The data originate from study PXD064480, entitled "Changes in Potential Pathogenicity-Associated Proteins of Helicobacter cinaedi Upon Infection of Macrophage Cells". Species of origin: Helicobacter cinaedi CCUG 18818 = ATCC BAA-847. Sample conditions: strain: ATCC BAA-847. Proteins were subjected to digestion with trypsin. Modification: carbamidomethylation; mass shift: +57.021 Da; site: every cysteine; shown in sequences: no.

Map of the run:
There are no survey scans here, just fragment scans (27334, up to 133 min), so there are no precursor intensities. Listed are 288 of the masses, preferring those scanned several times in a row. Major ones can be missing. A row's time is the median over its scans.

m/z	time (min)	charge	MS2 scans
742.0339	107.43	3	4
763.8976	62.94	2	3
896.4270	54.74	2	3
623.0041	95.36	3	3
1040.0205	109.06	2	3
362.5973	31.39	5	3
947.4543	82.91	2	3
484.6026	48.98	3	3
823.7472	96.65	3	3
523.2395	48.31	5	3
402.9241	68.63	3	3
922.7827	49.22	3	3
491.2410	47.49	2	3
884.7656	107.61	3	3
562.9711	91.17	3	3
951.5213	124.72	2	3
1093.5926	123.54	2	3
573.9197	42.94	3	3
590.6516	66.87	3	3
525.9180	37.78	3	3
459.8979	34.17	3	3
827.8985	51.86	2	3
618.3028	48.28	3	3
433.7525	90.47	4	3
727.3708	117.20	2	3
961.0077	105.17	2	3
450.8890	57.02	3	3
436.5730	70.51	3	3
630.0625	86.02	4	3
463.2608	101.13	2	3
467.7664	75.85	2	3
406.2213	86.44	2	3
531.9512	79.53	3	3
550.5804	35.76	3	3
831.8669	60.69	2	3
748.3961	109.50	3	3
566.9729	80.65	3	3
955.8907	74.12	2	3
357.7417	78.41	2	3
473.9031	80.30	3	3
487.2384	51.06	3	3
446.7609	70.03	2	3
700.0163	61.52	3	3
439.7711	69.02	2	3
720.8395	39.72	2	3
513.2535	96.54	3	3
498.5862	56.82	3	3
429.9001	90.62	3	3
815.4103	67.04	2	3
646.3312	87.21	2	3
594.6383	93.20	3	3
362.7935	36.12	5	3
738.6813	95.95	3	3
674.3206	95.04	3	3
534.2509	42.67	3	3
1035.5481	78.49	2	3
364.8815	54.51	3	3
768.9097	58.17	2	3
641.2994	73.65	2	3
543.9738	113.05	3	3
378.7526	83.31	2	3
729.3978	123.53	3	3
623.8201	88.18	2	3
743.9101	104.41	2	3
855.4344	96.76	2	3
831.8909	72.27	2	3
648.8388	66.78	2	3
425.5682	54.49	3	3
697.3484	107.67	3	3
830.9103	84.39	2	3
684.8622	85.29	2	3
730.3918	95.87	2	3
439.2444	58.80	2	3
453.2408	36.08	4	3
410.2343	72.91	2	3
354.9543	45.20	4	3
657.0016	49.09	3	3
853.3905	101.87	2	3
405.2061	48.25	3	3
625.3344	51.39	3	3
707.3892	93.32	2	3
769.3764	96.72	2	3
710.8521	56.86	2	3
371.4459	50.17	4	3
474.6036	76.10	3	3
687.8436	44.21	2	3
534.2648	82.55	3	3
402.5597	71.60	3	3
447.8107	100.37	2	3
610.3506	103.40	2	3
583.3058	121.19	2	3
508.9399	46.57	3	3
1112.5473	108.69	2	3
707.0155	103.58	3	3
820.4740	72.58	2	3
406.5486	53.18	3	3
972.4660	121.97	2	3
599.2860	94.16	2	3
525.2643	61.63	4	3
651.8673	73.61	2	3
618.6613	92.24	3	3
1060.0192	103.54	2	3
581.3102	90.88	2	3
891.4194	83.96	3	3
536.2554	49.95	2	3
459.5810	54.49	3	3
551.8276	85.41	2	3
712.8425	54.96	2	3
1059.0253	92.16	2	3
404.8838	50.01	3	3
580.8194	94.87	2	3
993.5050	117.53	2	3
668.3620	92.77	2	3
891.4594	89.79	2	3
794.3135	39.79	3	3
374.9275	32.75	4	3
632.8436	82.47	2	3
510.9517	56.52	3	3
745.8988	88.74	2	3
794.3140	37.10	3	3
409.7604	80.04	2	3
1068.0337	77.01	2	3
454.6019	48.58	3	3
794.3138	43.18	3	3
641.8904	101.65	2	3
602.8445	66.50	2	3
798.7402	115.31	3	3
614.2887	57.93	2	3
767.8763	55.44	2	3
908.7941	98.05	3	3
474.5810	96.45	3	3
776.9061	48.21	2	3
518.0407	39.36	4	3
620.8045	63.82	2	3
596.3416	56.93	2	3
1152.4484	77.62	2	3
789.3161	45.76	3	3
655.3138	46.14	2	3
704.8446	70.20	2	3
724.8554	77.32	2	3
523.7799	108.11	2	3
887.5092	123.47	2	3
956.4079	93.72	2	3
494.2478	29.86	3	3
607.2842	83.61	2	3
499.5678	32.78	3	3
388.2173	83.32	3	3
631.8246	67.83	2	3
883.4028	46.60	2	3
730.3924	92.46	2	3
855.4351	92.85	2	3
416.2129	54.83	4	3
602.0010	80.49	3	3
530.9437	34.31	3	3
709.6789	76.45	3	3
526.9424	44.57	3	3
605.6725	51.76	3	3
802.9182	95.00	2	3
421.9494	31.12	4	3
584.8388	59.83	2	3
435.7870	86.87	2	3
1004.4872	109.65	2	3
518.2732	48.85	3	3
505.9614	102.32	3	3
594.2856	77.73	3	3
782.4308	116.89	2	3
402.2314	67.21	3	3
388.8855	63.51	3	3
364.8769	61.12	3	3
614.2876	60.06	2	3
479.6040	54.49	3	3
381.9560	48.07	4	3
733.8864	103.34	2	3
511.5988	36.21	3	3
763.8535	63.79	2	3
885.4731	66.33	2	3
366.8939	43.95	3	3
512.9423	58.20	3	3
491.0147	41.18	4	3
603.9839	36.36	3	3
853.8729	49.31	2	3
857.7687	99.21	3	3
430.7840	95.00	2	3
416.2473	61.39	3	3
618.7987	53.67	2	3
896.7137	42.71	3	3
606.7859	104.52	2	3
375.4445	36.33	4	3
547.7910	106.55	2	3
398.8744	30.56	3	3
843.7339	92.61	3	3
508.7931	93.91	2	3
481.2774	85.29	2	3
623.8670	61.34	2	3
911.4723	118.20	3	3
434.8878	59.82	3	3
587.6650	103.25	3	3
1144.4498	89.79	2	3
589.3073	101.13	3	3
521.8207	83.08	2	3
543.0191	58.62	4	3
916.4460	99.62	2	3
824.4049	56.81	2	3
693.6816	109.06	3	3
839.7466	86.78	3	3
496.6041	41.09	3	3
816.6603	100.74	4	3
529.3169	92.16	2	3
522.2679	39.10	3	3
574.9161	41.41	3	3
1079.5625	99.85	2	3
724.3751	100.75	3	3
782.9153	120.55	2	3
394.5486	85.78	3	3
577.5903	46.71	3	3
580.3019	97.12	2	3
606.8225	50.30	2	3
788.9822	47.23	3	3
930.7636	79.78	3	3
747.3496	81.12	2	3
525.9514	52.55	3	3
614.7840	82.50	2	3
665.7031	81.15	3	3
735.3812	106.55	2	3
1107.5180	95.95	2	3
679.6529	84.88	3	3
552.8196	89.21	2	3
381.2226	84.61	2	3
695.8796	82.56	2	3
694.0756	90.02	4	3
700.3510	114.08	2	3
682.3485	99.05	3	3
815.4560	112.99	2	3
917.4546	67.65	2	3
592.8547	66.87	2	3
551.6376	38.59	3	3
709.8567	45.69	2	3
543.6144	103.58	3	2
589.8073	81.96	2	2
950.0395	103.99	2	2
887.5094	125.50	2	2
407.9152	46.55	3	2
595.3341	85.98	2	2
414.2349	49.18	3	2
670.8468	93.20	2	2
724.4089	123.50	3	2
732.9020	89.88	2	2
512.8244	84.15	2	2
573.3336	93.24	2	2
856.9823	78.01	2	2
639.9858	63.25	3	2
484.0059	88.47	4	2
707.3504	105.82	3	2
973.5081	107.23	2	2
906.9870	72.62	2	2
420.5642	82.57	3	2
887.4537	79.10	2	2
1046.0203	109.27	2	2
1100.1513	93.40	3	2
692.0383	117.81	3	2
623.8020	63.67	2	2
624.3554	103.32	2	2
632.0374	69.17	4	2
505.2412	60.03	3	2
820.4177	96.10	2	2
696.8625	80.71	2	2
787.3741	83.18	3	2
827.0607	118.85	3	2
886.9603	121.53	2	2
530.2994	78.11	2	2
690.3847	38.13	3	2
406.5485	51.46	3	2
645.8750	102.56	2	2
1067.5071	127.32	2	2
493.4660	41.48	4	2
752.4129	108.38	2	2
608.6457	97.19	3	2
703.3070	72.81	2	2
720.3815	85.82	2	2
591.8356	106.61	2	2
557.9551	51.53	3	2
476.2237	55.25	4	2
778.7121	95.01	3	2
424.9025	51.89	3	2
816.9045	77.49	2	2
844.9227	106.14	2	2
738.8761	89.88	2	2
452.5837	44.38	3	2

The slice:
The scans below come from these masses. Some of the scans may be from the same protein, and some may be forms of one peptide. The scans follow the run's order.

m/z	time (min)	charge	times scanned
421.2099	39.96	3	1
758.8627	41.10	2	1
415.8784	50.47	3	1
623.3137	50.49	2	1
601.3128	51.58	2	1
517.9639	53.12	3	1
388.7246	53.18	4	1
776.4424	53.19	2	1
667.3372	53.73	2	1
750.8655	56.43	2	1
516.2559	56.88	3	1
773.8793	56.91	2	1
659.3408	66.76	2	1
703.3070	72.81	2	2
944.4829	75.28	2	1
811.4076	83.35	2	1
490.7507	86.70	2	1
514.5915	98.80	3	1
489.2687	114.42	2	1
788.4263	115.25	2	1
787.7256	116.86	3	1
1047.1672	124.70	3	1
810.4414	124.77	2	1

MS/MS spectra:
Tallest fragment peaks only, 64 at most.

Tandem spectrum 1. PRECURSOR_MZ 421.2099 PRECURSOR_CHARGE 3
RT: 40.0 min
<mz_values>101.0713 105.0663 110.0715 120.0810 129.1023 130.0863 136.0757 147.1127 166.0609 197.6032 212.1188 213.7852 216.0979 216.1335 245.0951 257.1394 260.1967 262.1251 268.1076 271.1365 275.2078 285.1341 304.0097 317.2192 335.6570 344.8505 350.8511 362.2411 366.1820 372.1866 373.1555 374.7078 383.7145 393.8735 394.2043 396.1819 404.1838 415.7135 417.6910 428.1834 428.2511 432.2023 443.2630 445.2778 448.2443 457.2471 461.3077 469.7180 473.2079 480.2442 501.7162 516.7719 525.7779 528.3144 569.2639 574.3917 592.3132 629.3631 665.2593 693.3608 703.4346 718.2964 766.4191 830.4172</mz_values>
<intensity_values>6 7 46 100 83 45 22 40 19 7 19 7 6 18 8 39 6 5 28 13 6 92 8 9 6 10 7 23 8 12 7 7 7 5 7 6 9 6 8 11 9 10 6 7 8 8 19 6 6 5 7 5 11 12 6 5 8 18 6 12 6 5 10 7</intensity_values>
Fragment matches: 120.08 Imm-F, 285.13 b2, 129.10 y1-H2O, 110.07 Imm-H, 130.09 y1-NH3, 147.11 y1, 257.14 a2, 629.36 y6-CH4SO, 693.36 y6, 528.31 y5-CH4SO, 372.19 y9^3, 766.42 y7-CH4SO, 432.20 b3, 428.25 y4-NH3, 317.22 y3, 592.31 y5, 445.28 y4, 830.42 y7, 501.72 b8^2, 383.71 y7-CH4SO^2, 101.07 Imm-Q, 335.66 b5^2, 473.21 b7^2, 415.71 y7^2, 569.26 b4, 260.20 y2, 480.24 y8-H2O^2
Putative peptide: FHFHTM(+15.99)QGIK
ID confidence: 99%
Probably co-isolated: SQKVPM(+15.99)QYEIVSKK (4+, m/z 420.98): 216.10 b2, 275.21 y2, 362.24 y3, 443.26 b4, 461.31 y4, 574.39 y5, 703.43 y6

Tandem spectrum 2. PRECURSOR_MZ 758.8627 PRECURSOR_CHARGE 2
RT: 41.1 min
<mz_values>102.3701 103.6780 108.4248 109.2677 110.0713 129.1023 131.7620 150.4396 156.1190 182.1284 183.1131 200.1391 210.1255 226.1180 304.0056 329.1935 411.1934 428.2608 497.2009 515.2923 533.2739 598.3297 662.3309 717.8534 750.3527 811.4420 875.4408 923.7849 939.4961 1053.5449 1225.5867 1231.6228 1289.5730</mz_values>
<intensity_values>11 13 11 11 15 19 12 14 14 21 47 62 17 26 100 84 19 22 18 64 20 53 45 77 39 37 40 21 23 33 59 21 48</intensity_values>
Fragment matches: 329.19 y3, 515.29 y5, 200.14 a2, 1225.59 y12-CH4SO, 598.33 y6-CH4SO, 662.33 y6, 875.44 y8, 750.35 precursor-NH3^2, 811.44 y8-CH4SO, 1053.54 y10-CH4SO, 939.50 y9-CH4SO, 428.26 y4, 497.20 b5-NH3, 210.13 b2-H2O
Putative peptide: QVGDNQNVM(+15.99)SVGPR
ID confidence: 90%

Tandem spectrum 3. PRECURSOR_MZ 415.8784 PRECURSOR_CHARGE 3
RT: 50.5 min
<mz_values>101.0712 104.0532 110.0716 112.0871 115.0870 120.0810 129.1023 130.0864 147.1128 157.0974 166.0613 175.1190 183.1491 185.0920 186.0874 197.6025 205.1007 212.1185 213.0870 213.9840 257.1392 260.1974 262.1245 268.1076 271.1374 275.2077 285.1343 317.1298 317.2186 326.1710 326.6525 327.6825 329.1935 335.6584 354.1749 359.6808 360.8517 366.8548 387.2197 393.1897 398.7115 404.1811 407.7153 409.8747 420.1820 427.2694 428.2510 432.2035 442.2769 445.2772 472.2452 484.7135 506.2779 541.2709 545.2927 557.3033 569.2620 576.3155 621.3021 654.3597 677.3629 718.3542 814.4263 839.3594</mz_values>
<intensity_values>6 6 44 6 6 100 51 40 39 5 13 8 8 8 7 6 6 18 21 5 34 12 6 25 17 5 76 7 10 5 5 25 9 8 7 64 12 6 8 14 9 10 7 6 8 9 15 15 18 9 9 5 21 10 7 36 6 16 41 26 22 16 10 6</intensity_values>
Compared with scan 1, this peptide measures about 15.99 Da lighter. The peaks in common include that scan's b2, b3, b4, b5^2, y1, y2, y3 and y4. Moved by the same mass, divided by the ion's charge: scan 1's y5 to 576.32, y6 to 677.36, y7 to 814.43, y7^2 to 407.72, y9^3 to 366.85.
Fragment matches: 120.08 Imm-F, 285.13 b2, 129.10 y1-H2O, 110.07 Imm-H, 130.09 y1-NH3, 147.11 y1, 257.14 a2, 677.36 y6, 576.32 y5, 432.20 b3, 428.25 y4-NH3, 260.20 y2, 317.22 y3, 814.43 y7, 541.27 y9-NH3^2, 398.71 y7-H2O^2, 472.25 y8-H2O^2, 445.28 y4, 427.27 y4-H2O, 335.66 b5^2, 317.13 int(MQG), 407.72 y7^2, 186.09 int(QG), 409.87 precursor-H2O^3, 101.07 Imm-Q, 569.26 b4, 104.05 Imm-M, 366.85 y9^3, 484.71 b8-H2O^2, 326.65 b5-H2O^2
Putative peptide: FHFHTMQGIK
ID confidence: 99%

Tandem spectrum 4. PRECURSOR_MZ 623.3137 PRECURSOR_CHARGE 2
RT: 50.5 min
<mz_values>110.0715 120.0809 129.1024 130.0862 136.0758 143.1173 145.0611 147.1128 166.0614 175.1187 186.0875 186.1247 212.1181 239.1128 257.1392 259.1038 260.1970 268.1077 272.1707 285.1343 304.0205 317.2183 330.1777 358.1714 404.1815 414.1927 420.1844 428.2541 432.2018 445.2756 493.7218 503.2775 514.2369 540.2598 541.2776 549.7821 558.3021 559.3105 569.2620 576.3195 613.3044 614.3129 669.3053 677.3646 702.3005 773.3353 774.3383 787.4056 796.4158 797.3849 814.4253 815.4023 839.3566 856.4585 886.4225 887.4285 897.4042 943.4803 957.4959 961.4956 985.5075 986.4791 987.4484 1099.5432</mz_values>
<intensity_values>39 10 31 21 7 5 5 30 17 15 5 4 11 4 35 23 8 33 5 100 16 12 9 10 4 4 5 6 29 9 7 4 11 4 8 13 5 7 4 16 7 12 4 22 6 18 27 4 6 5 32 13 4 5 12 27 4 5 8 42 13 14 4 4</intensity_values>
The same neutral mass as scan 3, at another charge and at about the same time. Shared peaks include that scan's b4, y1, y2, y3, y4, y5, y6 and y7.
Fragment matches: 285.13 b2, 961.50 y8, 110.07 Imm-H, 257.14 a2, 814.43 y7, 129.10 y1-H2O, 147.11 y1, 432.20 b3, 677.36 y6, 130.09 y1-NH3, 576.32 y5, 549.78 y9^2, 614.31 precursor-H2O^2, 317.22 y3, 120.08 Imm-F, 445.28 y4, 330.18 y6-H2O^2, 260.20 y2, 493.72 b8^2, 796.42 y7-H2O, 428.25 y4-NH3, 186.09 int(QG), 943.48 y8-H2O, 569.26 b4, 239.11 int(HT), 414.19 b3-H2O
Putative peptide: FHFHTMQGIK
ID confidence: 99%

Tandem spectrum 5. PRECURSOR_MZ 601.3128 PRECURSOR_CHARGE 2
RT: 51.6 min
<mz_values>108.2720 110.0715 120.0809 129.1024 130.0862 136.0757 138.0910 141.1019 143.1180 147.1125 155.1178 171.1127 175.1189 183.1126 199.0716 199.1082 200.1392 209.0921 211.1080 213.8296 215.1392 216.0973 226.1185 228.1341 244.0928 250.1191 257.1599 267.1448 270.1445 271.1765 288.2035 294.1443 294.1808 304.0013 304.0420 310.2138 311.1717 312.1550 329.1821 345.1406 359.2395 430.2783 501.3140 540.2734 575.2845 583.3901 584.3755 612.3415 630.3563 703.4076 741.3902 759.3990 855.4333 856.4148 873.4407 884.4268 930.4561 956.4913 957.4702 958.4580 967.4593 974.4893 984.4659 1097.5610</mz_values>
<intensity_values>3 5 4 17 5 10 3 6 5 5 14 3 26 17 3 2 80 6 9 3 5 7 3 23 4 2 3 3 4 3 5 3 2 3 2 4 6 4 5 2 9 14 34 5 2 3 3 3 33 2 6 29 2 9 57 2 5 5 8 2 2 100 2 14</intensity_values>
Fragment matches: 974.49 y9, 200.14 a2, 873.44 y8, 501.31 y5, 630.36 y6, 759.40 y7, 175.12 y1, 228.13 b2, 430.28 y4, 359.24 y3, 856.41 y8-NH3, 211.11 b2-NH3, 957.47 y9-NH3, 216.10 int(TN), 741.39 y7-H2O, 311.17 b3-H2O, 288.20 y2, 215.14 int(LT), 329.18 b3, 244.09 int(NE), 312.16 b3-NH3, 271.18 y2-NH3, 612.34 y6-H2O, 855.43 y8-H2O, 345.14 int(TNE)
Putative peptide: NLTNEEAAAIR
ID confidence: 99%

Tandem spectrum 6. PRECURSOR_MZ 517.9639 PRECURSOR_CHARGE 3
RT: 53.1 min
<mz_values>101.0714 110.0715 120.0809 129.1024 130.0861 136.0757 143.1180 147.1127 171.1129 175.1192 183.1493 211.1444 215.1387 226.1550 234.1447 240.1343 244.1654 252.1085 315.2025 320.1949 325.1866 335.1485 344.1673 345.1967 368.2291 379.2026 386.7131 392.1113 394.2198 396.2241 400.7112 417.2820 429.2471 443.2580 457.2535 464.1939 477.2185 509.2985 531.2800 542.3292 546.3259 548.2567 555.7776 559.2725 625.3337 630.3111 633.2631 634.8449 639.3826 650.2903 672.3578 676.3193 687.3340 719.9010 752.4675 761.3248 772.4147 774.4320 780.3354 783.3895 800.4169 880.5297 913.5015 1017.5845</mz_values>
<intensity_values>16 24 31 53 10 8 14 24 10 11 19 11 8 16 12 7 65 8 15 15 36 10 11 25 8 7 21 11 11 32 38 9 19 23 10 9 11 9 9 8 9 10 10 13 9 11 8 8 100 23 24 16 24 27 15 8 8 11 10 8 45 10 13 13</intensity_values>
Fragment matches: 639.38 y6, 244.17 y2, 129.10 y1-H2O, 800.42 b7, 400.71 b7^2, 325.19 int(PIN), 396.22 int(PINA), 719.90 y13^2, 672.36 b6, 110.07 Imm-H, 147.11 y1, 429.25 y4, 183.15 int(IP-CO), 101.07 Imm-Q, 226.16 y2-H2O, 320.19 y6^2, 315.20 y3, 752.47 y7, 143.12 a2, 1017.58 y9, 913.50 b8, 211.14 int(IP), 457.25 b8^2, 171.11 b2, 130.09 y1-NH3, 880.53 y8, 509.30 y9^2, 252.11 int(NH), 783.39 b7-NH3, 542.33 y5, 634.84 y11^2
Putative peptide: LGINHHQIPINAPK
ID confidence: 99%

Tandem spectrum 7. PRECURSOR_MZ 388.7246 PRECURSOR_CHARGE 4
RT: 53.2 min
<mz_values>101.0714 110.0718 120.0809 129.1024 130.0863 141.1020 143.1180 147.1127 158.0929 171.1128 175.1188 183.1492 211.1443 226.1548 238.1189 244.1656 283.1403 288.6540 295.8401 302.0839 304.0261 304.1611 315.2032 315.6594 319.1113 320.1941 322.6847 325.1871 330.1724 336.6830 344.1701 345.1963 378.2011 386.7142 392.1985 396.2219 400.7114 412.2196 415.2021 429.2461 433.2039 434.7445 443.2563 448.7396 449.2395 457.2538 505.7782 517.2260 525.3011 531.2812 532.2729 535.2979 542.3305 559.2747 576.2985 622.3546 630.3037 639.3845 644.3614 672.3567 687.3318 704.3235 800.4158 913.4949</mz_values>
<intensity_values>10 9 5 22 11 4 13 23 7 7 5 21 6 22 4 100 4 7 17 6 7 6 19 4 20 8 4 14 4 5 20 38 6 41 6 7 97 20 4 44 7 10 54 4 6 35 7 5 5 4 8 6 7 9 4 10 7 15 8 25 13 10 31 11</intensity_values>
Same neutral mass as scan 6, at another charge and at about the same time. Shared peaks include that scan's b8^2, y1, y2, y3, y4, y5, y6 and y6^2.
Fragment matches: 244.17 y2, 400.71 b7^2, 429.25 y4, 457.25 b8^2, 800.42 b7, 672.36 b6, 147.11 y1, 226.15 y2-H2O, 129.10 y1-H2O, 183.15 int(IP-CO), 412.22 y4-NH3, 315.20 y3, 639.38 y6, 325.19 int(PIN), 143.12 a2, 130.09 y1-NH3, 913.49 b8, 622.35 y6-NH3, 101.07 Imm-Q, 110.07 Imm-H, 644.36 a6, 320.19 y6^2, 505.78 b9^2, 396.22 int(PINA), 542.33 y5, 171.11 b2, 392.20 b7-NH3^2, 211.14 int(IP), 535.30 b5, 525.30 y5-NH3, 517.23 int(NHHQ), 336.68 b6^2, 448.74 b8-NH3^2, 283.14 int(NAP)
Putative peptide: LGINHHQIPINAPK
ID confidence: 99%

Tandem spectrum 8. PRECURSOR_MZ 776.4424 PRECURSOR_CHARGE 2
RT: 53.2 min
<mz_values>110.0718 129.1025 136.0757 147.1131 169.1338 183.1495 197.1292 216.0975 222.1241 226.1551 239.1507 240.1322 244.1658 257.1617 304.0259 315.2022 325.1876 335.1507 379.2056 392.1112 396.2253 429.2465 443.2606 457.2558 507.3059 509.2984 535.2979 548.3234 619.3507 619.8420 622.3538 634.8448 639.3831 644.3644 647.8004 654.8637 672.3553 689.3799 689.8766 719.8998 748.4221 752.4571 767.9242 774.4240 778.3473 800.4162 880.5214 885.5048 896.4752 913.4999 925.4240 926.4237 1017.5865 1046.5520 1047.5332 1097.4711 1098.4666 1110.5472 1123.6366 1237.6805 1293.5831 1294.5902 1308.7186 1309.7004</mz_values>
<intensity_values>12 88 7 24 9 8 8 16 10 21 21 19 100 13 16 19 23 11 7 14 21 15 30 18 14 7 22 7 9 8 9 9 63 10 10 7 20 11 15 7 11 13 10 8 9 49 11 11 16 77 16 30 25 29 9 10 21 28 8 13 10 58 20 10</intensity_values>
The same neutral mass as scan 6, at another charge and at about the same time. Shared peaks include that scan's y3, y4, y6, y8, y9, y9^2, y11^2 and y13^2.
Fragment matches: 244.17 y2, 129.10 y1-H2O, 913.50 b8, 639.38 y6, 800.42 b7, 1017.59 y9, 147.11 y1, 325.19 int(PIN), 535.30 b5, 226.16 y2-H2O, 396.23 int(PINA), 672.36 b6, 1308.72 b12, 315.20 y3, 457.26 b8^2, 896.48 b8-NH3, 429.25 y4, 507.31 a5, 1237.68 b11, 110.07 Imm-H, 880.52 y8, 885.50 a8, 767.92 precursor-NH3^2, 644.36 a6, 622.35 y6-NH3, 619.35 b11^2, 634.84 y11^2, 1123.64 b10, 509.30 y9^2, 654.86 b12^2, 719.90 y13^2
Putative peptide: LGINHHQIPINAPK
ID confidence: 99%

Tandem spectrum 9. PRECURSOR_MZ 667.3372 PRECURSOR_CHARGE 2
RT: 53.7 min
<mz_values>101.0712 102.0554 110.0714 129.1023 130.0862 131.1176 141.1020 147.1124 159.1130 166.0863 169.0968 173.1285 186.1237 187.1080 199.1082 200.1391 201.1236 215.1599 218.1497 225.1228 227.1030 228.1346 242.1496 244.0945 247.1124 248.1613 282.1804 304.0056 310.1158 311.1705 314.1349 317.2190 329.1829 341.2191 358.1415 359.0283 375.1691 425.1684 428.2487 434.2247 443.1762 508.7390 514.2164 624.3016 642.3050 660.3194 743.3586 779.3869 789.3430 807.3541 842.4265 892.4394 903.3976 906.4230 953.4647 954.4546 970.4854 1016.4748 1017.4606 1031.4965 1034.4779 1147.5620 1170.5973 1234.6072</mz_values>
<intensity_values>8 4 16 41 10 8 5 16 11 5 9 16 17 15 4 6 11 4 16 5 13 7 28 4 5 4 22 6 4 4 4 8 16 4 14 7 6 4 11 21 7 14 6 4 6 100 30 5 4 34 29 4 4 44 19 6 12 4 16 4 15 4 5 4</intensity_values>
Fragment matches: 660.32 y6, 906.42 y8, 129.10 y1-H2O, 807.35 y7, 743.36 y7-CH4SO, 842.43 y8-CH4SO, 242.15 int(IQ), 282.18 b3-H2O, 434.22 y4, 147.11 y1, 218.15 y2, 329.18 y3-H2O, 1017.46 y9-NH3, 187.11 b2, 1034.48 y9, 508.74 y9-H2O^2, 227.10 int(PE), 970.49 y9-CH4SO, 159.11 a2, 428.25 b4, 201.12 y2-NH3, 130.09 y1-NH3, 169.10 b2-H2O, 101.07 Imm-Q, 443.18 int(PESE), 228.13 int(QV), 200.14 y2-H2O, 514.22 int(PESEA), 642.31 y6-H2O, 375.17 int(QVM(+15.99)), 1170.60 y11-CH4SO, 247.11 int(VM(+15.99)), 1147.56 y10, 1234.61 y11, 199.11 int(PE-CO), 341.22 int(IQV), 102.06 Imm-E, 314.13 int(PES), 1016.47 y9-H2O, 789.34 y7-H2O
Putative peptide: VSIQVM(+15.99)PESEAK
ID confidence: 99%

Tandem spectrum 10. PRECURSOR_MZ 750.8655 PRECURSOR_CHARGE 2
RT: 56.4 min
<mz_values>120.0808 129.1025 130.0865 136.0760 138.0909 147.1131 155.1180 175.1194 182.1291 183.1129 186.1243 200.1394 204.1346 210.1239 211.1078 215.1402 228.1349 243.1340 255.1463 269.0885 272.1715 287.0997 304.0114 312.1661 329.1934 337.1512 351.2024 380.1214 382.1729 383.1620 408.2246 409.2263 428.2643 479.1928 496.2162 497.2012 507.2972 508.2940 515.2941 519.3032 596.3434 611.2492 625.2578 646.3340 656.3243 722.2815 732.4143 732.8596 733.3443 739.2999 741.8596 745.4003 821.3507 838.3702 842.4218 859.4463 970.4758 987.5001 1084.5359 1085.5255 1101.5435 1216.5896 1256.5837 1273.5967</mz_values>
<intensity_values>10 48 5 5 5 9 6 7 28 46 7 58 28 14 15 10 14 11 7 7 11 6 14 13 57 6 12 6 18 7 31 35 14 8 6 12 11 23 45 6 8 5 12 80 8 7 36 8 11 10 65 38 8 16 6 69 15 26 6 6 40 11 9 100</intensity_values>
Relative to scan 2, the neutral mass is about 15.99 Da lighter. Shared peaks include that scan's y3, y4 and y5. Moved by the same mass: scan 2's y6 to 646.33, y8 to 859.45.
Fragment matches: 1273.60 y12, 646.33 y6, 859.45 y8, 741.86 precursor-H2O^2, 200.14 a2, 329.19 y3, 515.29 y5, 1101.54 y10, 745.40 y7, 987.50 y9, 382.17 b4-H2O, 838.37 b8-NH3, 970.48 y9-NH3, 211.11 b2-NH3, 228.13 b2, 428.26 y4, 210.12 b2-H2O, 312.17 y3-NH3, 497.20 b5-NH3, 625.26 b6-NH3, 272.17 y2, 1216.59 y11, 739.30 b7-NH3, 1256.58 y12-NH3, 175.12 y1, 383.16 b4-NH3, 255.15 y2-NH3, 287.10 int(GDN), 842.42 y8-NH3, 496.22 b5-H2O
Putative peptide: QVGDNQNVMSVGPR
ID confidence: 99%

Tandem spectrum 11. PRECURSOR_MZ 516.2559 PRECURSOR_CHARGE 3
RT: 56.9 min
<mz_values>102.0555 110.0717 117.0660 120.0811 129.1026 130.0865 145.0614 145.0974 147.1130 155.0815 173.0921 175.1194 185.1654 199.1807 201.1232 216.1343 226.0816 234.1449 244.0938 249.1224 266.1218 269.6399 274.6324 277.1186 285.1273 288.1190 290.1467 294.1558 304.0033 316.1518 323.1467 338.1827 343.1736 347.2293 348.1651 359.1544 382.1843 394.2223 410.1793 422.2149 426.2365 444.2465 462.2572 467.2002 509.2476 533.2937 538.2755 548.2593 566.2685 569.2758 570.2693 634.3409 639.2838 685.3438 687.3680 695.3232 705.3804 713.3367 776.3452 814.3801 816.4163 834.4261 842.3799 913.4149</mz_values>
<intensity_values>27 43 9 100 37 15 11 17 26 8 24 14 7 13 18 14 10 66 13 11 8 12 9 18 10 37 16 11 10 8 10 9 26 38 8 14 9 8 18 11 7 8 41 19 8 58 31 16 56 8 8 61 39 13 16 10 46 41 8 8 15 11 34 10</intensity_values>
Fragment matches: 120.08 Imm-F, 234.14 y2, 634.34 y6, 533.29 y5, 566.27 b7, 705.38 y7, 110.07 Imm-H, 713.34 b8, 462.26 y4, 347.23 y3, 129.10 y1-H2O, 288.12 int(TAD), 842.38 b9, 538.28 a7, 102.06 Imm-E, 147.11 y1, 173.09 int(AT), 467.20 b6, 410.18 b5, 277.12 int(FE), 201.12 int(IS), 145.10 int(AT-CO), 548.26 b7-H2O, 687.37 y7-H2O, 130.09 y1-NH3, 816.42 y8-H2O, 216.13 y2-H2O, 359.15 int(ATAD), 685.34 a8, 834.43 y8, 249.12 int(FE-CO), 145.06 b2, 294.16 int(HGV), 695.32 b8-H2O, 323.15 int(GAHG), 913.41 b10, 382.18 a5, 117.07 a2, 274.63 b7-H2O^2, 155.08 int(AT-H2O), 316.15 int(DIS), 348.17 b8-H2O^2, 444.25 y4-H2O, 814.38 a9
Putative peptide: GSGAHGVFEATADISK
ID confidence: 99%

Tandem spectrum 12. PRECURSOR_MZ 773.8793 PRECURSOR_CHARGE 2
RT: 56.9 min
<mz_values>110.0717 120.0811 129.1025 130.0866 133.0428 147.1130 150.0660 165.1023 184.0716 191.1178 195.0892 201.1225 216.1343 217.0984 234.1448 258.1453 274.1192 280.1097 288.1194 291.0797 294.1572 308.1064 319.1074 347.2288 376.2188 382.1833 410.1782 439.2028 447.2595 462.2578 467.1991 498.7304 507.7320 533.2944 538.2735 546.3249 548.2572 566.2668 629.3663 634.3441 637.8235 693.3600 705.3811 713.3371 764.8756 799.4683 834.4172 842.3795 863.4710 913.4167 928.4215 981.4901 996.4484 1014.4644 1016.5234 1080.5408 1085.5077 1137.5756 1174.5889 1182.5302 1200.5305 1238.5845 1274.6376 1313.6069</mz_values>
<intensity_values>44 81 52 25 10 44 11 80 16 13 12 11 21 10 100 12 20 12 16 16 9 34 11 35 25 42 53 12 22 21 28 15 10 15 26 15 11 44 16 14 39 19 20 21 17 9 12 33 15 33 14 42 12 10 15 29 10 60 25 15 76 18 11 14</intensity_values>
Same neutral mass as scan 11, in a different charge state and at about the same time. Recurring here: that scan's y1, y2, y3, y4, y5, y6, y7 and y8.
Fragment matches: 234.14 y2, 120.08 Imm-F, 1200.53 b13, 1137.58 y11, 410.18 b5, 129.10 y1-H2O, 110.07 Imm-H, 147.11 y1, 566.27 b7, 382.18 a5, 981.49 y9, 637.82 y12^2, 347.23 y3, 842.38 b9, 913.42 b10, 467.20 b6, 538.27 a7, 130.09 y1-NH3, 216.13 y2-H2O, 713.34 b8, 462.26 y4, 705.38 y7, 764.88 precursor-H2O^2, 184.07 b3-H2O, 288.12 int(TAD), 533.29 y5, 1182.53 b13-H2O, 498.73 b11-H2O^2, 634.34 y6, 1313.61 b14, 195.09 int(HG), 439.20 a6, 834.42 y8, 996.45 b11-H2O, 1274.64 y12, 548.26 b7-H2O, 201.12 int(IS), 1085.51 b12, 1014.46 b11, 507.73 b11^2, 294.16 int(HGV)
Putative peptide: GSGAHGVFEATADISK
ID confidence: 99%
Probably co-isolated: FCGTGCGIM(+15.99)VATQK (2+, m/z 773.35): 308.11 b2, 376.22 y3, 447.26 y4, 546.32 y5, 693.36 y6, 863.47 y8, 1238.58 y12

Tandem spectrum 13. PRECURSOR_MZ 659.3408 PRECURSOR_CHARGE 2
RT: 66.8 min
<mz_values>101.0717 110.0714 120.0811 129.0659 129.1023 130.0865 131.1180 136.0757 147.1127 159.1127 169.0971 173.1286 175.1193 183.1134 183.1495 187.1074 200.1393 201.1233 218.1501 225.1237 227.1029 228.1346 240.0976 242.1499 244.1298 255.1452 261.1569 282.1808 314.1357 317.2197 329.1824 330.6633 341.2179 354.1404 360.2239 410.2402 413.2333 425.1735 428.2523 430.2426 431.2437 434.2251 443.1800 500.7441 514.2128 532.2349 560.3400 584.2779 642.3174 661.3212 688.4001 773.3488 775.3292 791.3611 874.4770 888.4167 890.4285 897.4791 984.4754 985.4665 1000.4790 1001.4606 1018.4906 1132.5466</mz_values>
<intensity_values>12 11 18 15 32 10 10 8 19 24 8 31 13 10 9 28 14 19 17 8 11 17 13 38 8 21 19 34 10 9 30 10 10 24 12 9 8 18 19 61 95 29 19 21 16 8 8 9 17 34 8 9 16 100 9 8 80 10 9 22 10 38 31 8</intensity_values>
Compared with scan 9, this peptide measures about 15.99 Da lighter. The peaks in common include scan 9's b2, b4, y1, y2 and y4. Moved by the same mass: that scan's y7 to 791.36, y8 to 890.43, y9 to 1018.49.
Fragment matches: 791.36 y7, 890.43 y8, 242.15 int(IQ), 1001.46 y9-NH3, 282.18 b3-H2O, 129.10 y1-H2O, 1018.49 y9, 329.18 y3-H2O, 434.23 y4, 187.11 b2, 159.11 a2, 500.74 y9-H2O^2, 443.18 int(PESE), 147.11 y1, 201.12 y2-NH3, 428.25 b4, 228.13 int(QV), 218.15 y2, 514.21 int(PESEA), 200.14 y2-H2O, 101.07 Imm-Q, 227.10 int(PE), 314.14 int(PES), 330.66 y6^2, 1000.48 y9-H2O, 341.22 int(IQV), 130.09 y1-NH3, 410.24 b4-H2O, 773.35 y7-H2O, 169.10 b2-H2O
Putative peptide: VSIQVMPESEAK
ID confidence: 99%

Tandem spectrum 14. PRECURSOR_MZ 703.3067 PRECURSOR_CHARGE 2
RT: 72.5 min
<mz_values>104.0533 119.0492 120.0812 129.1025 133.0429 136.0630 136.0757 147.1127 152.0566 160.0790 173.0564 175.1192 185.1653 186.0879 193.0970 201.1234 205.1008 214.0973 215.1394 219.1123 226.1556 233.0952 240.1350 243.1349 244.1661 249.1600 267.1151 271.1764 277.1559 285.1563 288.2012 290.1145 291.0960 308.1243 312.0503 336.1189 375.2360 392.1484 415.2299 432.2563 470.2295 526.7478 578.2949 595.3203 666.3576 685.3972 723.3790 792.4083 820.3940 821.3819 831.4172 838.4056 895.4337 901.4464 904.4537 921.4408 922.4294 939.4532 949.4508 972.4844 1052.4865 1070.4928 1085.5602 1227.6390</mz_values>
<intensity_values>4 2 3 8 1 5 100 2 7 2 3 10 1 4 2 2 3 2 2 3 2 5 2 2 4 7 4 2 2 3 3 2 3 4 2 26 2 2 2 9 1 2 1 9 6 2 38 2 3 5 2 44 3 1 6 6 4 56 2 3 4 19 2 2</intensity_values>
Fragment matches: 136.08 Imm-Y, 939.45 y9, 838.41 y8, 723.38 y7, 336.12 b3, 1070.49 y10, 175.12 y1, 595.32 y5, 432.26 y4, 666.36 y6, 921.44 y9-H2O, 821.38 y8-NH3, 233.10 int(MT), 104.05 Imm-M, 1052.49 y10-H2O, 308.12 a3, 922.43 y9-NH3, 820.39 y8-H2O, 288.20 y2, 173.06 b2, 205.10 int(MT-CO), 201.12 int(SI), 375.24 y3, 526.75 y10-H2O^2, 415.23 y4-NH3, 271.18 y2-NH3, 470.23 y9^2, 578.29 y5-NH3
Putative peptide: DGYMTN(+0.98)GAYGSIR
ID confidence: 99%

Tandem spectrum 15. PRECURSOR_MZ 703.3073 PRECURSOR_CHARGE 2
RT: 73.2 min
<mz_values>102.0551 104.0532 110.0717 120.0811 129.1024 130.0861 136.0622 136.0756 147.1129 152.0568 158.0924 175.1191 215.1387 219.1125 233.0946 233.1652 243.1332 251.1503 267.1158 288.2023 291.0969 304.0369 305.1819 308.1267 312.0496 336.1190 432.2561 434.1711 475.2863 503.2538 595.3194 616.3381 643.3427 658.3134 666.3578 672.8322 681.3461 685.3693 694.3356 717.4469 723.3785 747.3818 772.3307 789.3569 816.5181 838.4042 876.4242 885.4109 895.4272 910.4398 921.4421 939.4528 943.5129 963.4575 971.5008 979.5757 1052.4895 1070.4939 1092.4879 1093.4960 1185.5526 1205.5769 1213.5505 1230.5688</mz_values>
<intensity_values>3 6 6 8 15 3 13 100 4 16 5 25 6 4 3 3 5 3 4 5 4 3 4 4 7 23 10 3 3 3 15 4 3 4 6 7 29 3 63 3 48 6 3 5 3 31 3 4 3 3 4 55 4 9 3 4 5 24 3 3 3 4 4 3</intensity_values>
Same precursor as scan 14. Shared peaks include scan 14's y2, y4, y5, y6, y7, y8, y9 and y10.
Fragment matches: 136.08 Imm-Y, 939.45 y9, 723.38 y7, 838.40 y8, 175.12 y1, 1070.49 y10, 336.12 b3, 595.32 y5, 432.26 y4, 666.36 y6, 104.05 Imm-M, 1052.49 y10-H2O, 158.09 y1-NH3, 288.20 y2, 308.13 a3, 921.44 y9-H2O, 233.09 int(MT)
Putative peptide: DGYMTN(+0.98)GAYGSIR
ID confidence: 99%

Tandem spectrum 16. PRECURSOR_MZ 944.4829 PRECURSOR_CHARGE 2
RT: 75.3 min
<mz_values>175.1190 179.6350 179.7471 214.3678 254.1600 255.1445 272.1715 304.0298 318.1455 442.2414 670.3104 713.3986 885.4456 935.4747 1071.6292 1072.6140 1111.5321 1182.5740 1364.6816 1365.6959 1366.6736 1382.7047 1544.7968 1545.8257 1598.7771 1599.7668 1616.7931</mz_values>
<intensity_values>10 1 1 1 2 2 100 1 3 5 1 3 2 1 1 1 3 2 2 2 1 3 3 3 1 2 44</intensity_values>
Fragment matches: 272.17 y2, 1616.79 b16, 175.12 y1, 442.24 int(DAVR), 318.15 b3-H2O, 1382.70 y13, 713.40 y6, 255.14 y2-NH3, 254.16 y2-H2O, 1365.70 y13-H2O+i, 1599.77 b16-NH3, 1364.68 y13-H2O, 935.47 precursor-H2O^2, 1598.78 b16-H2O
Putative peptide: FSTVAPELGSADAVRDPR
ID confidence: 60%
Lower-ranked matches: something else (40%)

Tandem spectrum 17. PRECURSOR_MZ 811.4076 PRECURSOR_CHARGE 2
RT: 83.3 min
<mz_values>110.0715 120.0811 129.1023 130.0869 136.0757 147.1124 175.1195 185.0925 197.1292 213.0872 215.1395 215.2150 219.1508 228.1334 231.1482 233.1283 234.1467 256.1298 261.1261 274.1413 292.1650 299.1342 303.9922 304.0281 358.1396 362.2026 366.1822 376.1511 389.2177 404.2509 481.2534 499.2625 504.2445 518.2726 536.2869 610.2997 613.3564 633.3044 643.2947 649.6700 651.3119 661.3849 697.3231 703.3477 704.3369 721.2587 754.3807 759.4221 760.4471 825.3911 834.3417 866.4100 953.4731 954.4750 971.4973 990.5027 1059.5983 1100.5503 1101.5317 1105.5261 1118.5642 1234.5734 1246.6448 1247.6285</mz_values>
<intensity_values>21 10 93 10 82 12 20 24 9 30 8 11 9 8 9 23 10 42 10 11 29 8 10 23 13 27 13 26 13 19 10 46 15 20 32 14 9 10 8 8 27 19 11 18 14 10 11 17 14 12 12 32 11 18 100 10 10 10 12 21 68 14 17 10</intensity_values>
Fragment matches: 971.50 y8, 129.10 y1-H2O, 136.08 Imm-Y, 1118.56 y9, 499.26 y4, 536.29 int(PYKF), 213.09 b2, 292.17 int(YK), 362.20 y3, 651.31 b5, 376.15 b3, 185.09 a2, 1105.53 b9-H2O, 110.07 Imm-H, 954.48 y8-NH3, 759.42 y6, 1246.64 y10, 504.24 b4, 610.30 int(PDFIH), 389.22 int(PYK), 358.14 b3-H2O, 1101.53 y9-NH3, 147.11 y1, 953.47 y8-H2O, 1100.55 y9-H2O, 481.25 y4-H2O, 633.30 b5-H2O, 120.08 Imm-F, 130.09 y1-NH3
Putative peptide: DPYKFPDFIHSQK
ID confidence: 99%

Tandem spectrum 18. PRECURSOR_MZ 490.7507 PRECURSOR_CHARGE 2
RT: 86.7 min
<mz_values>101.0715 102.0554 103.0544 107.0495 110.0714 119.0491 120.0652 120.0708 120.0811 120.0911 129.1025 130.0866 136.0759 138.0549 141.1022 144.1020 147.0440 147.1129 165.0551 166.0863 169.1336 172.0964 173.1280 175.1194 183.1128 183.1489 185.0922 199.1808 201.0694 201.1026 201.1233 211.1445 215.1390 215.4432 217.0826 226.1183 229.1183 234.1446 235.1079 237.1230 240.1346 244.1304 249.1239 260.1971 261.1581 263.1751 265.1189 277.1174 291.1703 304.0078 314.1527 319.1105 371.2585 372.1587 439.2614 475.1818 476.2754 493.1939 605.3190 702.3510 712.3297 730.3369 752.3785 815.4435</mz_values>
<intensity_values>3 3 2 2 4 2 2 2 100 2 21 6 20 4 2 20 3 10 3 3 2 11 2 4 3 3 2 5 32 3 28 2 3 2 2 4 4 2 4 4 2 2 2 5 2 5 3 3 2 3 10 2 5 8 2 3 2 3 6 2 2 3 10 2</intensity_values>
Fragment matches: 120.08 Imm-F, 201.12 a2, 129.10 y1-H2O, 752.38 y6, 147.11 y1, 605.32 y5, 130.09 y1-NH3, 229.12 b2, 102.06 Imm-E, 476.28 y4
Putative peptide: DLFESIEK
ID confidence: 60%
Lower-ranked matches: something else (40%)

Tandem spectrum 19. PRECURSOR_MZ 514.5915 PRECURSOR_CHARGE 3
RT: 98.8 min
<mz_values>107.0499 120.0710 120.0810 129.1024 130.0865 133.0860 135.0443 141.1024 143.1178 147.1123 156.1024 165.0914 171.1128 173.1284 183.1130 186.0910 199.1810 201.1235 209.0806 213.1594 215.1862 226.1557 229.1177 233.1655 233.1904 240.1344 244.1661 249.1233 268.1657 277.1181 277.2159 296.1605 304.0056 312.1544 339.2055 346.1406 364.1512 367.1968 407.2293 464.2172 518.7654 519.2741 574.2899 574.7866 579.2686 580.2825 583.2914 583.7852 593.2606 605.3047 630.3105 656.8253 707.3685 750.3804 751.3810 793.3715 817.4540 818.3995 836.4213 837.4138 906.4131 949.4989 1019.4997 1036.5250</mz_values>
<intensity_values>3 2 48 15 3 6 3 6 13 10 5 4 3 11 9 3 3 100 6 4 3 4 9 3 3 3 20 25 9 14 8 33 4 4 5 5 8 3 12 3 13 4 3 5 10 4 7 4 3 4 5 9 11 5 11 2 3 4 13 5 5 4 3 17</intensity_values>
Fragment matches: 201.12 a2, 120.08 Imm-F, 249.12 int(FE-CO), 244.17 y2, 1036.53 y9, 129.10 y1-H2O, 277.12 int(FE), 836.42 y7, 518.77 y9^2, 407.23 y3, 707.37 y6, 579.27 y5, 147.11 y1, 229.12 b2, 656.83 y11^2, 364.15 int(FES), 583.29 y10^2, 574.79 y10-NH3^2, 346.14 int(FES-H2O), 226.16 y2-H2O, 818.40 y7-H2O, 949.50 y8, 574.29 y10-H2O^2, 130.09 y1-NH3, 1019.50 b9
Putative peptide: DLFESIEKGDYPK selected as M+1
ID confidence: 99%

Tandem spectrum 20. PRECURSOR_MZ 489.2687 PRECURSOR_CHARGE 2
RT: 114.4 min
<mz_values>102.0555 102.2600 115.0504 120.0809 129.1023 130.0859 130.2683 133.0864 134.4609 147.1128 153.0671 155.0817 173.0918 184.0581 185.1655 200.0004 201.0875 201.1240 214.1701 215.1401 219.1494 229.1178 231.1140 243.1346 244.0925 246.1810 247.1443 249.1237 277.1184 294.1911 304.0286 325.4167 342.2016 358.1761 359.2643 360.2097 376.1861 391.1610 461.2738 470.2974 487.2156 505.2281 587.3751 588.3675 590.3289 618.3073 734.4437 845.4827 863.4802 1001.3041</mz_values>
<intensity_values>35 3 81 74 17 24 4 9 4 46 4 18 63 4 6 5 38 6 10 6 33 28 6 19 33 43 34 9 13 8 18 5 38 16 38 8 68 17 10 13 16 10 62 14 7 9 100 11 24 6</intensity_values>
Fragment matches: 120.08 Imm-F, 147.11 y1, 246.18 y2, 130.09 y1-NH3, 863.48 y6, 129.10 y1-H2O, 358.18 b5-NH3^2
Putative peptide: NQRFWVK
ID confidence: 50%
Lower-ranked matches: something else (50%)

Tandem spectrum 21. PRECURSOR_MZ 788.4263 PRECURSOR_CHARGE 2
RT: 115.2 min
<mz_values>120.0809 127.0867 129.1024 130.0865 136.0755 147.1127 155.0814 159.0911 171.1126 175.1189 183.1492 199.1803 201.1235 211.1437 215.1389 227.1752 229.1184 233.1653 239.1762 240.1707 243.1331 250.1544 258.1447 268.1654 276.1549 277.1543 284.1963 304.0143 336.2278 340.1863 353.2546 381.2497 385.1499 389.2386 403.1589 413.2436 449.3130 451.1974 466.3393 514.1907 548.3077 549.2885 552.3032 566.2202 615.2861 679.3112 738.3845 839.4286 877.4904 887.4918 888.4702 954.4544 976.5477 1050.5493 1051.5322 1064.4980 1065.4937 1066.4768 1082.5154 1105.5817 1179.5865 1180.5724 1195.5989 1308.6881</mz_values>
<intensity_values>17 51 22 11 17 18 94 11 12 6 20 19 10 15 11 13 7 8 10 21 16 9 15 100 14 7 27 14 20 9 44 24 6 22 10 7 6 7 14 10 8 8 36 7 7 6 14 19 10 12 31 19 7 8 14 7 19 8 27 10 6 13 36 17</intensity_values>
Fragment matches: 268.17 b3, 155.08 b2, 127.09 a2, 353.25 a4, 552.30 y4, 1195.60 y9, 1082.52 y8, 381.25 b4, 129.10 y1-H2O, 389.24 y3, 240.17 a3, 183.15 int(PL-CO), 1065.49 y8-NH3, 199.18 int(LL-CO), 839.43 y6, 954.45 y7, 147.11 y1, 136.08 Imm-Y, 1308.69 y10, 243.13 int(LE), 211.14 int(PL), 258.14 y2-H2O, 738.38 y5, 276.15 y2, 227.18 int(LL), 215.14 int(LE-CO), 159.09 Imm-W, 130.09 y1-NH3, 403.16 int(DTW), 250.15 b3-H2O, 277.15 int(YL), 566.22 int(DTWY), 451.20 int(TWY), 1064.50 y8-H2O, 385.15 int(DTW-H2O)
Putative peptide: GPLLLQDTWYLEK
ID confidence: 99%

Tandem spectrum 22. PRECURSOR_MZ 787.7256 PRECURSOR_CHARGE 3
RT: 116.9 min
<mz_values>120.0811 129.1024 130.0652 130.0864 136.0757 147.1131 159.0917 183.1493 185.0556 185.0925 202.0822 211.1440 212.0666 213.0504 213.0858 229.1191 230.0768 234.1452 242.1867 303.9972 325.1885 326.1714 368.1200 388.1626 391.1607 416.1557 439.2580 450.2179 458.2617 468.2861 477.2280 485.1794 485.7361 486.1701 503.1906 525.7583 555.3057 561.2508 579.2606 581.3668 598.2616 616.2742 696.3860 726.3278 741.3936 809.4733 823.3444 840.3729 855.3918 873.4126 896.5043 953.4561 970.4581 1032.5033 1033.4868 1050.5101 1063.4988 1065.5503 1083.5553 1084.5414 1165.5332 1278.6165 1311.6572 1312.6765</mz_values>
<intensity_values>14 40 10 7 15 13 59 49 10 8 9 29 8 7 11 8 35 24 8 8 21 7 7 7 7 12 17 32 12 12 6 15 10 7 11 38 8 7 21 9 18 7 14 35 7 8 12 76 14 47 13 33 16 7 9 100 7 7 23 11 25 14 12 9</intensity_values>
Fragment matches: 1050.51 y9, 840.37 y7, 159.09 Imm-W, 183.15 int(PI-CO), 873.41 b7, 129.10 y1-H2O, 525.76 y9^2, 230.08 b2, 726.33 y6, 953.46 y8, 450.22 y4, 211.14 int(PI), 1165.53 y10, 234.15 y2, 1083.56 b9, 579.26 y5, 325.19 int(PLN), 598.26 b5-H2O, 439.26 int(PILD), 970.46 b8, 485.18 b4-H2O, 120.08 Imm-F, 1278.62 y11, 855.39 b7-H2O, 147.11 y1, 823.34 y7-NH3, 416.16 b3, 1311.66 b11, 458.26 int(SLKE), 213.09 int(DP), 503.19 b4, 485.74 b8^2, 202.08 a2, 1033.49 y9-NH3, 185.09 int(DP-CO), 212.07 b2-H2O, 242.19 int(LK), 229.12 int(LD), 391.16 int(NFE), 1065.55 b9-H2O, 326.17 int(LDP), 213.05 b2-NH3, 616.27 b5, 388.16 a3, 486.17 b4-NH3, 1032.50 y9-H2O, 561.25 y5-H2O, 130.09 y1-NH3, 477.23 y8^2
Putative peptide: DNWSLKEPILDPLNFESESK
ID confidence: 99%

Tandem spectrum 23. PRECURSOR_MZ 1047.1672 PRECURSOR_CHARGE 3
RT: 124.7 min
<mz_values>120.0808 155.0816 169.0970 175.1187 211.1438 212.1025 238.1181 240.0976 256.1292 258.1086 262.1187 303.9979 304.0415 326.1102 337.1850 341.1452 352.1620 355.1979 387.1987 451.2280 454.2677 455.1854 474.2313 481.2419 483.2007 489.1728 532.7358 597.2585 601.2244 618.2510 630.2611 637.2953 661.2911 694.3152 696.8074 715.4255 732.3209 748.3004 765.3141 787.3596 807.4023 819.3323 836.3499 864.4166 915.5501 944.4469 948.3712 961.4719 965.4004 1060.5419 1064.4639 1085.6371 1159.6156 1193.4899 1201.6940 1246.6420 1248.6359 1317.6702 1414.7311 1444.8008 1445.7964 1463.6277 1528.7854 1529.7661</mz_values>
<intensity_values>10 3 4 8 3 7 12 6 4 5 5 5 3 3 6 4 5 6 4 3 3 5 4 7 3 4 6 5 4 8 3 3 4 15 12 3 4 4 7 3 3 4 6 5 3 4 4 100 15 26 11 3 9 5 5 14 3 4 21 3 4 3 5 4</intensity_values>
Fragment matches: 961.47 y9, 1060.54 y10, 1414.73 y14, 694.32 y6, 965.40 b8, 1246.64 y12, 238.12 int(PAS-H2O), 1064.46 b9, 120.08 Imm-F, 1159.62 y11, 618.25 b5, 175.12 y1, 212.10 b2, 481.24 y9^2, 765.31 b6, 355.20 int(PASV), 836.35 b7, 240.10 int(EQ-H2O), 262.12 int(FN), 864.42 y8, 258.11 int(EQ), 455.19 b4, 1528.79 y15, 1193.49 b10, 341.15 b3, 1317.67 y13, 474.23 y4, 169.10 int(PA), 256.13 int(PAS), 944.45 y9-NH3, 387.20 y3, 601.22 b5-NH3, 819.33 b7-NH3, 748.30 b6-NH3, 948.37 b8-NH3, 1463.63 b13, 637.30 y5, 155.08 int(PG), 807.40 y7, 454.27 int(PASVV)
Putative peptide: NPENYFAEVEQAAFNPASVVPGIGYSPDR selected as M+1
ID confidence: 98%

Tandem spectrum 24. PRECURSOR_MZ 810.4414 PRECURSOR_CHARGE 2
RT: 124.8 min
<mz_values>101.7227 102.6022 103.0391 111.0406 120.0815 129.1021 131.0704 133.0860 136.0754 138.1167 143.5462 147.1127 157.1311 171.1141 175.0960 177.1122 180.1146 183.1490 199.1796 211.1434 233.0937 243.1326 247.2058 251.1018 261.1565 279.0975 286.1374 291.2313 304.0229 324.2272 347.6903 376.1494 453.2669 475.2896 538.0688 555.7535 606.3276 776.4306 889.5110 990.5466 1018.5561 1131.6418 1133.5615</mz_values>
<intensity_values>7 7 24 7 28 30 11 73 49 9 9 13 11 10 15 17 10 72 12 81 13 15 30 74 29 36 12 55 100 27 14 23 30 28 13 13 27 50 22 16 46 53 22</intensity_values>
Fragment matches: 251.10 a2, 1131.64 y10, 776.43 y7, 136.08 Imm-Y, 1018.56 y9, 279.10 b2, 129.10 y1-H2O, 453.27 int(PLIE), 261.16 y2, 475.29 y4, 324.23 int(PLI), 606.33 y5, 376.15 b3, 889.51 y8, 147.11 y1
Putative peptide: DYPLIEIGIMTLNK
ID confidence: 99%

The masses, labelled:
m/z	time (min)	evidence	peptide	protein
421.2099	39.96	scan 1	FHFHTM(+15.99)QGIK	katA
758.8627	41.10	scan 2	QVGDNQNVM(+15.99)SVGPR	katA
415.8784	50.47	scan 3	FHFHTMQGIK	katA
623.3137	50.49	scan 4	FHFHTMQGIK	katA
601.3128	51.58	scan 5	NLTNEEAAAIR	katA
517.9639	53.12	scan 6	LGINHHQIPINAPK	katA
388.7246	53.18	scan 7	LGINHHQIPINAPK	katA
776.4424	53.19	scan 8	LGINHHQIPINAPK	katA
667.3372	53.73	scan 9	VSIQVM(+15.99)PESEAK	katA
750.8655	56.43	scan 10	QVGDNQNVMSVGPR	katA
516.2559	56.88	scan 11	GSGAHGVFEATADISK	katA
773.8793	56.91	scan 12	GSGAHGVFEATADISK	katA
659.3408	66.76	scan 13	VSIQVMPESEAK	katA
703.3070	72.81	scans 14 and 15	DGYMTN(+0.98)GAYGSIR	katA
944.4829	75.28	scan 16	FSTVAPELGSADAVRDPR (uncertain)	katA, if the peptide is right
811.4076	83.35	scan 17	DPYKFPDFIHSQK	katA
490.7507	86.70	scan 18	DLFESIEK (uncertain)	katA, if the peptide is right
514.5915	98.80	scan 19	DLFESIEKGDYPK selected as M+1	katA
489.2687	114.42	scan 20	NQRFWVK (uncertain)	katA, if the peptide is right
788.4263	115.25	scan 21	GPLLLQDTWYLEK	katA
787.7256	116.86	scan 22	DNWSLKEPILDPLNFESESK	katA
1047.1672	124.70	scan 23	NPENYFAEVEQAAFNPASVVPGIGYSPDR selected as M+1	katA
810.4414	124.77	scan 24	DYPLIEIGIMTLNK	katA

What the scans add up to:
- Scans 1, 2, 3, 4, 5, 6, 7, 8, 9, 10, 11, 12, 13, 14, 15, 17, 19, 21, 22, 23 and 24: 13 peptides of Catalase (katA, A0AAI8ML34). These scans cover residues 14-40, 58-73, 136-148, 213-233, 243-255, 258-269, 286-328, 345-358, 367-379 and 391-410 of its 481 residues. Scans 16, 18 and 20 may belong here too.